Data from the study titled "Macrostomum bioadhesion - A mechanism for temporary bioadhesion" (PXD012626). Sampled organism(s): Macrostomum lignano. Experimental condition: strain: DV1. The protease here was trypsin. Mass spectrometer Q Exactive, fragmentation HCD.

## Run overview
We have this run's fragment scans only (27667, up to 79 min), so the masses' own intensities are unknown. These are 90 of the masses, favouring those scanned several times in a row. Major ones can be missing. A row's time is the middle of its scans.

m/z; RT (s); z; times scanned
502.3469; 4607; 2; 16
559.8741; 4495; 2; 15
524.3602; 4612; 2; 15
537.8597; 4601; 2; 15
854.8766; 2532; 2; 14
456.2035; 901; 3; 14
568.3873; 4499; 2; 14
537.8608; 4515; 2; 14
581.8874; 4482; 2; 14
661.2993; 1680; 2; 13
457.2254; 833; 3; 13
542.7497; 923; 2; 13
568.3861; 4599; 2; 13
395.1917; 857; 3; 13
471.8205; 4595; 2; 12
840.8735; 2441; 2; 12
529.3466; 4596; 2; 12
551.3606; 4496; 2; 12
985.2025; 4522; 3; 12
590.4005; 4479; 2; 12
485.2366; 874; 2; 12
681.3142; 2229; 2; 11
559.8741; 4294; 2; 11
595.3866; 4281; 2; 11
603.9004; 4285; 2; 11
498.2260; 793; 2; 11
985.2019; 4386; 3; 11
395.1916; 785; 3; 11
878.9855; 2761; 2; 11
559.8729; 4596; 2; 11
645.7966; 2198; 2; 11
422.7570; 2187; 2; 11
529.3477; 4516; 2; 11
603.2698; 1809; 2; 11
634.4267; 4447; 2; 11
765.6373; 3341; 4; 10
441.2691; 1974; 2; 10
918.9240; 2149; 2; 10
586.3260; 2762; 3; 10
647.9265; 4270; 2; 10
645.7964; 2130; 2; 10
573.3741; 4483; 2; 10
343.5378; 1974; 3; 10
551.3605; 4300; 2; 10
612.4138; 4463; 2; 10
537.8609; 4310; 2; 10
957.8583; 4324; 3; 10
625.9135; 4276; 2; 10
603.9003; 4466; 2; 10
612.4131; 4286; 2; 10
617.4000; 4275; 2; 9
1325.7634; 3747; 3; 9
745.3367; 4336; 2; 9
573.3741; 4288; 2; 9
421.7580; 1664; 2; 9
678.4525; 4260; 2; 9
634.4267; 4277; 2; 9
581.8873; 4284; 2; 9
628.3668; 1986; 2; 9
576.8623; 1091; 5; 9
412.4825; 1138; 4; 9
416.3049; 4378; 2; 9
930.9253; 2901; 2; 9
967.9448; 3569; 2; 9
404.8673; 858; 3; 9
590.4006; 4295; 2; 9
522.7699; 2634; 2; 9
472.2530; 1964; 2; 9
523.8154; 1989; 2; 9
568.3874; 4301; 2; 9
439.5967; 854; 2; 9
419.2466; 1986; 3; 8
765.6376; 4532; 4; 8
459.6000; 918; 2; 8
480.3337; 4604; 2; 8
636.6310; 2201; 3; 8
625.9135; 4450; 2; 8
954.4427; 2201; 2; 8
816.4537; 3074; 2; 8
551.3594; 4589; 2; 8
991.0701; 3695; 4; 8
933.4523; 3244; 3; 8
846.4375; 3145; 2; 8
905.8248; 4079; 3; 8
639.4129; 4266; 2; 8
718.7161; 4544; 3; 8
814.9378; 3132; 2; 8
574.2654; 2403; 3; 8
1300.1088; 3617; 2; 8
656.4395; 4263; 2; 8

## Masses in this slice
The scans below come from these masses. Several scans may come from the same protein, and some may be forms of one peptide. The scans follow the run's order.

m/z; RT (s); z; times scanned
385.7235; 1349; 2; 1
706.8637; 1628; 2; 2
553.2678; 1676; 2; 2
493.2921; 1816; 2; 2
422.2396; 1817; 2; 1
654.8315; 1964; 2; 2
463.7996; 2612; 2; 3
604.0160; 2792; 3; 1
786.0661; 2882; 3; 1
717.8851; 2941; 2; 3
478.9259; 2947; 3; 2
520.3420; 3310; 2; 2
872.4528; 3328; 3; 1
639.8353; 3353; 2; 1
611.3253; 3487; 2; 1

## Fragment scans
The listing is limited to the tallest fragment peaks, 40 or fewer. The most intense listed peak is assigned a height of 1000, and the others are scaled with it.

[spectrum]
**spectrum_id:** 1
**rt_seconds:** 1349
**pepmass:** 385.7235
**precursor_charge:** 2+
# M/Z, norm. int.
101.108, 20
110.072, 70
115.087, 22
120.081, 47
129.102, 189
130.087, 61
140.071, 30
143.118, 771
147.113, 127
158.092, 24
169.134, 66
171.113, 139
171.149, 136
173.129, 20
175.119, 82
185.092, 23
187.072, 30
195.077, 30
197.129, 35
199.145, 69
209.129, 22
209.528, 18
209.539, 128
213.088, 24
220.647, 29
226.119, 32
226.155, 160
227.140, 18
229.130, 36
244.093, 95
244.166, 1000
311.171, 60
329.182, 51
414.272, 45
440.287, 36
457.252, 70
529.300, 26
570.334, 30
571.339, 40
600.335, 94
Assignments:
imm(K)	101.11
y1-18	129.10
y1-17	130.09
a2	143.12
y1	147.11
b2	171.11
AD internal	187.07
y2-18	226.16
y2-17	227.14
ADG internal	244.09
y2	244.17
y4	414.27
y5	529.30
y6	600.34
Best match: AVADGIPK 0.99

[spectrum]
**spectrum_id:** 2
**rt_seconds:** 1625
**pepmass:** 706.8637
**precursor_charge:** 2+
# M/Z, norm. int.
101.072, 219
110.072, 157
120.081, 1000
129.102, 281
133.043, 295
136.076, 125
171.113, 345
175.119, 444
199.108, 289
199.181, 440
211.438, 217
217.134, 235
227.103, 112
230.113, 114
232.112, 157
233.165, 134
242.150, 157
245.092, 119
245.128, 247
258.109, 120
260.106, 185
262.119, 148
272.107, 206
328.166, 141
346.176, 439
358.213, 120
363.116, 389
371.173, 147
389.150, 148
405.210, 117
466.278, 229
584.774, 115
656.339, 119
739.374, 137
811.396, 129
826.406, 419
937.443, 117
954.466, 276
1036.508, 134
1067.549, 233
Assignments:
imm(Q)	101.07
imm(F)	120.08
imm(Y)	136.08
a2	171.11
y1	175.12
b2	199.11
PF-28 internal	217.13
LQ internal	242.15
PF internal	245.13
b3-18	328.17
b3	346.18
PFL internal	358.21
y3	466.28
y11^2+	656.34
y6	739.37
y7	826.41
y8-17	937.44
y8	954.47
y9	1067.55
Best match: TPFLQSGTDYKR 0.90

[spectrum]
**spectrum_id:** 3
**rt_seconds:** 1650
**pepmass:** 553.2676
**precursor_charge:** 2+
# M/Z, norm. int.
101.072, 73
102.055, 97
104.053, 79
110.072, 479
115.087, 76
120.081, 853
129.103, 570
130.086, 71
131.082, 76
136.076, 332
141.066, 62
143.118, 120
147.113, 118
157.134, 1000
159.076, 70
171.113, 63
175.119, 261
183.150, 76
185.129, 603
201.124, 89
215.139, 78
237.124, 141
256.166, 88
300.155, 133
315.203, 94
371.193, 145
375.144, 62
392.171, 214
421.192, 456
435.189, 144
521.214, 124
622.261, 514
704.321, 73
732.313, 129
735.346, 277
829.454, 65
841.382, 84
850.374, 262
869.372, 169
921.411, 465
Assignments:
imm(E)	102.06
a2	157.13
y1	175.12
b2	185.13
IT internal	215.14
b3	256.17
LAD internal	300.16
b4	371.19
y3-17	375.14
y3	392.17
y4	521.21
y5	622.26
y6	735.35
y7	850.37
y8	921.41
Best match: ALADITEGC[+57.0215]R 0.99

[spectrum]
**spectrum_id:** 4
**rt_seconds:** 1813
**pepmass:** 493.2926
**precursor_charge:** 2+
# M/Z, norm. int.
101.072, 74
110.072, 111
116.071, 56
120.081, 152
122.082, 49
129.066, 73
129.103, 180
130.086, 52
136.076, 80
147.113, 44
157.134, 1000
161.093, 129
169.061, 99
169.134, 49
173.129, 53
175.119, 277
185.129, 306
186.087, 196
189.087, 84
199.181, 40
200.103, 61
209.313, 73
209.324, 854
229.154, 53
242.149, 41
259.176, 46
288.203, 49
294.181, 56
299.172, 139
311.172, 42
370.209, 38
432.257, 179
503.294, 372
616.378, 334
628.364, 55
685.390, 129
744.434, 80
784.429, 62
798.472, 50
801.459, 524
Assignments:
imm(Q)	101.07
AG internal	129.07
a2	157.13
y1	175.12
b2	185.13
GQ internal	186.09
b3	242.15
y2	288.20
IGQ internal	299.17
b4	370.21
y4	432.26
y5	503.29
y6	616.38
y7	744.43
y8-17	784.43
y8	801.46
Best match: AIGQLAGSIR 0.99

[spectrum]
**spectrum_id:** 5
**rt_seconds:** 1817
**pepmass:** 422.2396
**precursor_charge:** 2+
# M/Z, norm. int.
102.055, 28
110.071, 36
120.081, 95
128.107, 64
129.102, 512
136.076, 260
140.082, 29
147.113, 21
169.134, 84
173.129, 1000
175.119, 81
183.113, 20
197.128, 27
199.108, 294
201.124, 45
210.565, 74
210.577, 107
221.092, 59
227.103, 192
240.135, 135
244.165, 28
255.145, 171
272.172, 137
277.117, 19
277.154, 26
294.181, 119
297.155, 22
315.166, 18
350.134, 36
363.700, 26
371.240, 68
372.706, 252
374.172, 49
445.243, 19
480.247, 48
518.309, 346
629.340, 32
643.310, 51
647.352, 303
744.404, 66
Assignments:
imm(E)	102.06
imm(F)	120.08
a2	169.13
y1	175.12
b2	197.13
y2-17	255.15
y2	272.17
y6-18^2+	363.70
y3	371.24
y6^2+	372.71
PEF internal	374.17
y4	518.31
y5-18	629.34
y5	647.35
y6	744.40
Best match: VPEFVPR 0.99

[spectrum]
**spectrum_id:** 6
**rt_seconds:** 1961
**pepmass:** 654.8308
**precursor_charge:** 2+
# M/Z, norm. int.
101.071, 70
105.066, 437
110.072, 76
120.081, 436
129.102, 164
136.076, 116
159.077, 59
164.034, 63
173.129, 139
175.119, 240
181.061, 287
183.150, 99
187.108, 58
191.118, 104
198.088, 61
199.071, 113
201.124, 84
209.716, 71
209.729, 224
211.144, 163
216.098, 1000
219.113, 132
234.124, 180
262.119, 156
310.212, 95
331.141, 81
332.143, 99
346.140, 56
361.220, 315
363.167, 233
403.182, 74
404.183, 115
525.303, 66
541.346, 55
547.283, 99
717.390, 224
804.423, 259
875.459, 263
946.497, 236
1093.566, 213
Assignments:
imm(Q)	101.07
imm(F)	120.08
AS internal	159.08
y1	175.12
SV internal	187.11
FA-28 internal	191.12
b2-18	198.09
b2-17	199.07
b2	216.10
FA internal	219.11
b3-17	346.14
y3	361.22
b3	363.17
y5	547.28
y7	717.39
y8	804.42
y9	875.46
y10	946.50
y11	1093.57
Best match: SQFAASGLADSVR 0.99

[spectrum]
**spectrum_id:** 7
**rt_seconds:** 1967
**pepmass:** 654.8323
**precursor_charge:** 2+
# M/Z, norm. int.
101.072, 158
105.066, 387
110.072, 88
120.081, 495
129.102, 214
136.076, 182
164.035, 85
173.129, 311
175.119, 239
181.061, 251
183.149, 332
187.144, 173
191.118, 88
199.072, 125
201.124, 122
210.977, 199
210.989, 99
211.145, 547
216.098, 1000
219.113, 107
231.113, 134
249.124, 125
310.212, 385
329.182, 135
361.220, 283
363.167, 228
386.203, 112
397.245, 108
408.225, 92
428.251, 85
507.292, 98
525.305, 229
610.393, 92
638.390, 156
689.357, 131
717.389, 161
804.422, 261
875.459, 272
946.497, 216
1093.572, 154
The same precursor as scan 6 and at about the same time. Shared peaks include that scan's b3, y1, y3, y7, y8, y9, y10 and y11.
Assignments:
imm(Q)	101.07
imm(F)	120.08
y1	175.12
b2-17	199.07
b2	216.10
ASGL internal	329.18
y3	361.22
b3	363.17
y7	717.39
y8	804.42
y9	875.46
y10	946.50
y11	1093.57
Best match: SQFAASGLADSVR 0.99

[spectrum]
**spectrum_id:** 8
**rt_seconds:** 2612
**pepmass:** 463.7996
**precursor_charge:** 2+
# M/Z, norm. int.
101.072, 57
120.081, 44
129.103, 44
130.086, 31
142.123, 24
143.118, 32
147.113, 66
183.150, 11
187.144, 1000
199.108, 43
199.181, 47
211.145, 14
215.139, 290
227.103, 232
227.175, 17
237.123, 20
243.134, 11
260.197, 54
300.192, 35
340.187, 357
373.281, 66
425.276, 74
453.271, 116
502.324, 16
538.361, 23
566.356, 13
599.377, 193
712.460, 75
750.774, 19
Assignments:
y1-18	129.10
y1-17	130.09
y1	147.11
IP-28 internal	183.15
a2	187.14
PE-28 internal	199.11
LI-28 internal	199.18
IP internal	211.15
b2	215.14
PE internal	227.10
LI internal	227.18
EL internal	243.13
y2	260.20
y5^2+	300.19
IPE internal	340.19
y3	373.28
b4	425.28
LIPE internal	453.27
y4	502.32
y5	599.38
y6	712.46
Best match: TLIPELIK 0.99

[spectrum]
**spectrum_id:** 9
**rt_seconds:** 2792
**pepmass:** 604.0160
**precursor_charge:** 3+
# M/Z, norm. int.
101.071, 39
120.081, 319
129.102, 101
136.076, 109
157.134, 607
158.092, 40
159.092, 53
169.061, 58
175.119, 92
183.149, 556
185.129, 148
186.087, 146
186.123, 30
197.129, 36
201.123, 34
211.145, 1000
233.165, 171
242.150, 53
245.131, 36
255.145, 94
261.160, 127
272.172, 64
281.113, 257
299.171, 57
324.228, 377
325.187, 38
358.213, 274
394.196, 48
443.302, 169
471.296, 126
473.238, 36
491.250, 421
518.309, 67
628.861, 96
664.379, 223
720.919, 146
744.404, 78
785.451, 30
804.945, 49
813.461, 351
Compared with scan 4, the neutral mass is about 824.46 Da heavier. The peaks in common include that scan's b2, b3 and y1.
Assignments:
imm(Q)	101.07
imm(F)	120.08
a2	157.13
y1-17	158.09
y1	175.12
b2	185.13
y3^2+	186.12
b3	242.15
y2-17	255.15
y2	272.17
IGQ internal	299.17
VPEF internal	473.24
y4	518.31
y11^2+	628.86
y12^2+	664.38
y13^2+	720.92
y6	744.40
y15-17^2+	804.95
y15^2+	813.46
Best match: AIGQLAGSIRVPEFVPR 0.99

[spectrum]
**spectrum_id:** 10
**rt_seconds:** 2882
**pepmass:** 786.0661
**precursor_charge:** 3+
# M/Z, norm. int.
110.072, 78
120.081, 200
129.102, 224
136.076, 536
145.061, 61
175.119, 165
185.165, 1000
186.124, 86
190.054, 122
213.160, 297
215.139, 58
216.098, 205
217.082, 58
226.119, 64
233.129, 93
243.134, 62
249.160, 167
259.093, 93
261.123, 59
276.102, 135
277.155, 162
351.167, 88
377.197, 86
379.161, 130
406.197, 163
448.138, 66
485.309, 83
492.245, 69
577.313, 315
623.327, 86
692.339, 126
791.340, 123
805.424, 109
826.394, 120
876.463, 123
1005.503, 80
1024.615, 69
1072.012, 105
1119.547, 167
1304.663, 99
Assignments:
imm(Y)	136.08
SG internal	145.06
y1	175.12
a2	185.17
GK internal	186.12
b2	213.16
SGA internal	216.10
SE internal	217.08
YL-28 internal	249.16
YL internal	277.16
y3	377.20
SGAY internal	379.16
y5	577.31
y6	692.34
y7	805.42
y15^2+	826.39
y8	876.46
y9	1005.50
y20^2+	1072.01
y10	1119.55
y12	1304.66
Best match: LVSGAYLSEMGKNEALDSIMAR selected as M+1 0.90

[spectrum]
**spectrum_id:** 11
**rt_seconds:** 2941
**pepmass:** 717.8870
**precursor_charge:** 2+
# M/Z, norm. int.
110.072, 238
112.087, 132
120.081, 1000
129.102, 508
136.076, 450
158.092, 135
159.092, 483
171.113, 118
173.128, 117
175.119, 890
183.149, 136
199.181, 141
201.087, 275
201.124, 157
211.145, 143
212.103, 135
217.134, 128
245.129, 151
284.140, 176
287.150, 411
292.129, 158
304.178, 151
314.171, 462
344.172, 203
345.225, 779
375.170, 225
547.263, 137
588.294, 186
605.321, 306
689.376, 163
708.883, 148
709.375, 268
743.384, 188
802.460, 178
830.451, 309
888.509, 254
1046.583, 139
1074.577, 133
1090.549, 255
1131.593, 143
Assignments:
imm(R-17)	112.09
imm(F)	120.08
y1-17	158.09
imm(W)	159.09
y1	175.12
y3	345.23
precursor-18^2+	708.88
precursor-17^2+	709.38
y6	743.38
b8	1090.55
Best match: QFLFRPWDIGR 0.90

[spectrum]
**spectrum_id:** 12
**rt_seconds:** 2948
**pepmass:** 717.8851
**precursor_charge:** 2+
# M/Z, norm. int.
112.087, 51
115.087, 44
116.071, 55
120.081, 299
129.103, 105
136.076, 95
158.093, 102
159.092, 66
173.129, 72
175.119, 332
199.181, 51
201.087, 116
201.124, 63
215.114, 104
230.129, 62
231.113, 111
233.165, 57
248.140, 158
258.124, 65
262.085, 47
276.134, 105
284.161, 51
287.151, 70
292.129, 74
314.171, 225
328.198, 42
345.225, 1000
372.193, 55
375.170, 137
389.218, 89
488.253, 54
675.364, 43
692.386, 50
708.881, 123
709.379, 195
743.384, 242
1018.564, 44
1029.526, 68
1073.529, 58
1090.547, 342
Same precursor as scan 11 and at about the same time. Recurring here: that scan's b8, y1, y3 and y6.
Assignments:
imm(R-17)	112.09
imm(F)	120.08
y1-17	158.09
imm(W)	159.09
y1	175.12
y2-17	215.11
a2	248.14
b2-18	258.12
b2	276.13
y3-17	328.20
y3	345.23
y6^2+	372.19
b3	389.22
b5-17	675.36
b5	692.39
precursor-18^2+	708.88
precursor-17^2+	709.38
y6	743.38
y8-17	1029.53
b8-17	1073.53
b8	1090.55
Best match: QFLFRPWDIGR 0.99

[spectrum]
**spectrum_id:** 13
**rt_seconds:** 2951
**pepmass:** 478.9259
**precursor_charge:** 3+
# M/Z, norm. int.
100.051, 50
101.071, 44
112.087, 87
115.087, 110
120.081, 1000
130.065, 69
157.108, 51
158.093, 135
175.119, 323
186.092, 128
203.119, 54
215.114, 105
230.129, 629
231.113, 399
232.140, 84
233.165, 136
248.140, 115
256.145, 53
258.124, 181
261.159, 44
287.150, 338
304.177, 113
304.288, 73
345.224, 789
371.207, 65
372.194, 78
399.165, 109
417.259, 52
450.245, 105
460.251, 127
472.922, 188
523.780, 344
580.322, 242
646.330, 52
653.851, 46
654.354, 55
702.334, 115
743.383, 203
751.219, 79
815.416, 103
Same neutral mass as scan 12, at another charge and at about the same time. Shared peaks include that scan's y1, y3, y6 and y6^2+.
Assignments:
a1	101.07
imm(R-17)	112.09
imm(F)	120.08
y1-18	157.11
y1-17	158.09
y1	175.12
y2-17	215.11
y2	232.14
FL-28 internal	233.17
a2	248.14
b2-18	258.12
FL internal	261.16
FR internal	304.18
y3	345.22
b3-18	371.21
y6^2+	372.19
PWD internal	399.17
LFR internal	417.26
y7^2+	450.25
y4	460.25
precursor-18^3+	472.92
y8^2+	523.78
y9^2+	580.32
y5	646.33
y10^2+	653.85
y10^2+ isotope	654.35
y6	743.38
Best match: QFLFRPWDIGR 0.99

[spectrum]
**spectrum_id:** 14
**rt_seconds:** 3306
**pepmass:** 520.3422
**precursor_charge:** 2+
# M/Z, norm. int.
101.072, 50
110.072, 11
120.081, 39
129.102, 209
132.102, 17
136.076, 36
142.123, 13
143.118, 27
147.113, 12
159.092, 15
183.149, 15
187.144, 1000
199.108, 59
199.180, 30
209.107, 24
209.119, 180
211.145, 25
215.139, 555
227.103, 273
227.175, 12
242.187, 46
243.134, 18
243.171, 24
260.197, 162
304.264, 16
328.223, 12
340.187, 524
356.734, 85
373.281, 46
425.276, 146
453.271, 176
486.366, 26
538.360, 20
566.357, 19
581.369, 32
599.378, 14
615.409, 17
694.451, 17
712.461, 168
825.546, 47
Relative to scan 8, the neutral mass is about 113.09 Da heavier. The peaks in common include that scan's b2 and b4. Moved by the same mass: that scan's y1 to 260.20 (y2 here), y2 to 373.28 (y3 here), y3 to 486.37 (y4 here), y4 to 615.41 (y5 here), y5 to 712.46 (y6 here).
Assignments:
y1	132.10
IP-28 internal	183.15
a2	187.14
PE-28 internal	199.11
LI-28 internal	199.18
IP internal	211.15
b2	215.14
PE internal	227.10
LI internal	227.18
y2-18	242.19
EL internal	243.13
y2-17	243.17
y2	260.20
b3	328.22
IPE internal	340.19
y6^2+	356.73
y3	373.28
b4	425.28
LIPE internal	453.27
y4	486.37
PELIK internal	581.37
y5	615.41
y6-18	694.45
y6	712.46
y7	825.55
Best match: TLIPELIKL 0.99

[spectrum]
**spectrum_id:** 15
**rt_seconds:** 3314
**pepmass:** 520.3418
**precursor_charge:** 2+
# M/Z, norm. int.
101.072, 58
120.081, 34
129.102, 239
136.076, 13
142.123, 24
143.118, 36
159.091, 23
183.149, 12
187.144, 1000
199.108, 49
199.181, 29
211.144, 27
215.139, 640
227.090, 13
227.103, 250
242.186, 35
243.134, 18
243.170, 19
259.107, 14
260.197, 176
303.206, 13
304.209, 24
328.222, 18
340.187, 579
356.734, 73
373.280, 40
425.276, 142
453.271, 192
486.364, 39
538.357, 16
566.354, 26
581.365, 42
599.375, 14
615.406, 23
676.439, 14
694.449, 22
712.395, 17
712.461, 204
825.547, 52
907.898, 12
The same precursor as scan 14 and at about the same time. Recurring here: that scan's b4, y2, y3, y4, y5, y6, y6^2+ and y7.
Assignments:
IP-28 internal	183.15
a2	187.14
PE-28 internal	199.11
IP internal	211.14
b2	215.14
PE internal	227.10
y2-18	242.19
EL internal	243.13
y2-17	243.17
y2	260.20
b3	328.22
IPE internal	340.19
y6^2+	356.73
y3	373.28
b4	425.28
LIPE internal	453.27
y4	486.36
PELIK internal	581.37
y5	615.41
y6-18	694.45
y6	712.46
y7	825.55
Best match: TLIPELIKL 0.99

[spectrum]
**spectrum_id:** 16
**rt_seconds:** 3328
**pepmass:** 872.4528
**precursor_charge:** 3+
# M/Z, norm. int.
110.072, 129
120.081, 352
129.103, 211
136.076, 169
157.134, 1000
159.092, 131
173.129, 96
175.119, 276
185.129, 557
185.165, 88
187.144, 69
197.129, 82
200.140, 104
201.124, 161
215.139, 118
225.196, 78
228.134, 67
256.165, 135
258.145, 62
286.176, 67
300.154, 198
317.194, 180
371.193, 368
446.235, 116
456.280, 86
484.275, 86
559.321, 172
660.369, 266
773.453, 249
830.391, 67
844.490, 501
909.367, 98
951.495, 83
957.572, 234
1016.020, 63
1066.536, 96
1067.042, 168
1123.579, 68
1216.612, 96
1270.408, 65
Relative to scan 3, the neutral mass is about 1509.82 Da heavier. The peaks in common include scan 3's b2, b3, b4 and y1.
Assignments:
a2	157.13
y1	175.12
b2	185.13
IT-28 internal	187.14
IT-18 internal	197.13
NL-28 internal	200.14
IT internal	215.14
NL internal	228.13
b3	256.17
ALT internal	286.18
LAD internal	300.15
y3	317.19
b4	371.19
y4	446.24
a5	456.28
b5	484.28
y5	559.32
y6	660.37
y7	773.45
y8	844.49
y18^2+	951.50
y9	957.57
y19^2+	1016.02
y20^2+	1066.54
y20^2+ isotope	1067.04
Best match: ALADITEGC[+57.0215]RSEGANLLALTIEAAR 0.99

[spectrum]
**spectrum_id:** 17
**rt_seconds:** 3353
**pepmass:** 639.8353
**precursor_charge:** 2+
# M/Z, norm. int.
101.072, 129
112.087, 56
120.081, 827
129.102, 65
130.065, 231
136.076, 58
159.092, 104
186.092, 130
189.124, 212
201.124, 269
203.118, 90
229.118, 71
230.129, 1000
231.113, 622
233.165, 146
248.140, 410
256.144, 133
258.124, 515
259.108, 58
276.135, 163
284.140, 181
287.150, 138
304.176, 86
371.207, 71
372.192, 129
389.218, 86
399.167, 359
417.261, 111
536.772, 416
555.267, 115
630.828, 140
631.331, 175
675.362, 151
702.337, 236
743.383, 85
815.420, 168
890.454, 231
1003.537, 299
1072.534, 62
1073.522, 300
Compared with scan 12, this peptide measures about 156.10 Da lighter. Recurring here: that scan's b2 and b3. Shifted by that mass: scan 12's y3 to 189.12 (y2 here).
Assignments:
a1	101.07
imm(R-17)	112.09
imm(F)	120.08
imm(W)	159.09
y2	189.12
DI-28 internal	201.12
DI internal	229.12
a2	248.14
PW-28 internal	256.14
b2-18	258.12
b2-17	259.11
b2	276.14
PW internal	284.14
FR internal	304.18
b3-18	371.21
y6^2+	372.19
b3	389.22
PWD internal	399.17
LFR internal	417.26
b8-18^2+	536.77
RPWD internal	555.27
precursor-18^2+	630.83
precursor-18^2+ isotope	631.33
b5-17	675.36
y6	743.38
y7	890.45
y8	1003.54
b8-18	1072.53
b8-17	1073.52
Best match: QFLFRPWDIG 0.80

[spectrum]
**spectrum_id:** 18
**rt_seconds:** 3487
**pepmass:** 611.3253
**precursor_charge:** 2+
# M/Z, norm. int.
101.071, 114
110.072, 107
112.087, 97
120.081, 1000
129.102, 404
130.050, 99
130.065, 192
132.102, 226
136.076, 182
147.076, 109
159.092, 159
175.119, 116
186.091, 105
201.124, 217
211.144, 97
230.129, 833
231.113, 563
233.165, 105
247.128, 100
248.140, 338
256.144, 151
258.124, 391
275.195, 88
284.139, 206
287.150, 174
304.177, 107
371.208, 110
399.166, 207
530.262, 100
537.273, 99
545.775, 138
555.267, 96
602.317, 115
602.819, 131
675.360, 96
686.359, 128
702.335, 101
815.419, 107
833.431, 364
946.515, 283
Compared with scan 13, the neutral mass is about 213.12 Da lighter. Moved by the same mass: scan 13's y3 to 132.10 (y1 here), y4 to 247.13 (y2 here), y6 to 530.26 (y4 here).
Assignments:
a1	101.07
imm(R-17)	112.09
imm(F)	120.08
y1	132.10
imm(W)	159.09
y2	247.13
a2	248.14
PW-28 internal	256.14
b2-18	258.12
PW internal	284.14
FR internal	304.18
b3-18	371.21
PWD internal	399.17
y4	530.26
b8^2+	545.78
RPWD internal	555.27
precursor-18^2+	602.32
precursor-17^2+	602.82
b5-17	675.36
y5	686.36
y6-18	815.42
y6	833.43
y7	946.52
Best match: QFLFRPWDI 0.99

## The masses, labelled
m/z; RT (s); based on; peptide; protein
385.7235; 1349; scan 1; AVADGIPK; methylmalonyl-CoA mutase (A0A1I8GP58)
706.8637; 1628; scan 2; TPFLQSGTDYKR; acetyl-CoA C-acyltransferase (A0A267DFU4)
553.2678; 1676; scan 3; ALADITEGC[+57.0215]R; methylmalonyl-CoA mutase (A0A1I8GP58)
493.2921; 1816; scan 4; AIGQLAGSIR; E1 ubiquitin-activating enzyme (A0A267DDQ3)
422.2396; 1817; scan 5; VPEFVPR; E1 ubiquitin-activating enzyme (A0A267DDQ3)
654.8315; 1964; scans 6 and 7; SQFAASGLADSVR; E1 ubiquitin-activating enzyme (A0A267DDQ3)
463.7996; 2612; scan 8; TLIPELIK; methylmalonyl-CoA mutase (A0A1I8GP58)
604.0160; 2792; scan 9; AIGQLAGSIRVPEFVPR; E1 ubiquitin-activating enzyme (A0A267DDQ3)
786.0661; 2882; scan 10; LVSGAYLSEMGKNEALDSIMAR selected as M+1; methylmalonyl-CoA mutase (A0A1I8GP58)
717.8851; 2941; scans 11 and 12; QFLFRPWDIGR; E1 ubiquitin-activating enzyme (A0A267DDQ3)
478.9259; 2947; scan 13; QFLFRPWDIGR; E1 ubiquitin-activating enzyme (A0A267DDQ3)
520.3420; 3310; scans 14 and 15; TLIPELIKL; methylmalonyl-CoA mutase (A0A1I8GP58)
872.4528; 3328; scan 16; ALADITEGC[+57.0215]RSEGANLLALTIEAAR; methylmalonyl-CoA mutase (A0A1I8GP58)
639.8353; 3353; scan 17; QFLFRPWDIG (uncertain); E1 ubiquitin-activating enzyme (A0A267DDQ3), if the peptide is right
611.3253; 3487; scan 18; QFLFRPWDI; E1 ubiquitin-activating enzyme (A0A267DDQ3)

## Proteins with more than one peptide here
- Scans 1, 3, 8, 10, 14, 15 and 16: 6 peptides of methylmalonyl-CoA mutase (A0A1I8GP58). These scans cover residues 453-460, 532-556, 581-602 and 679-687 of its 746 residues.
- Scans 4, 5, 6, 7, 9, 11, 12, 13 and 18: 6 peptides of E1 ubiquitin-activating enzyme (BOX15_Mlig031265g5, A0A267DDQ3). These scans cover residues 514-524, 785-801 and 840-852 of its 1061 residues. Scan 17 may belong here too.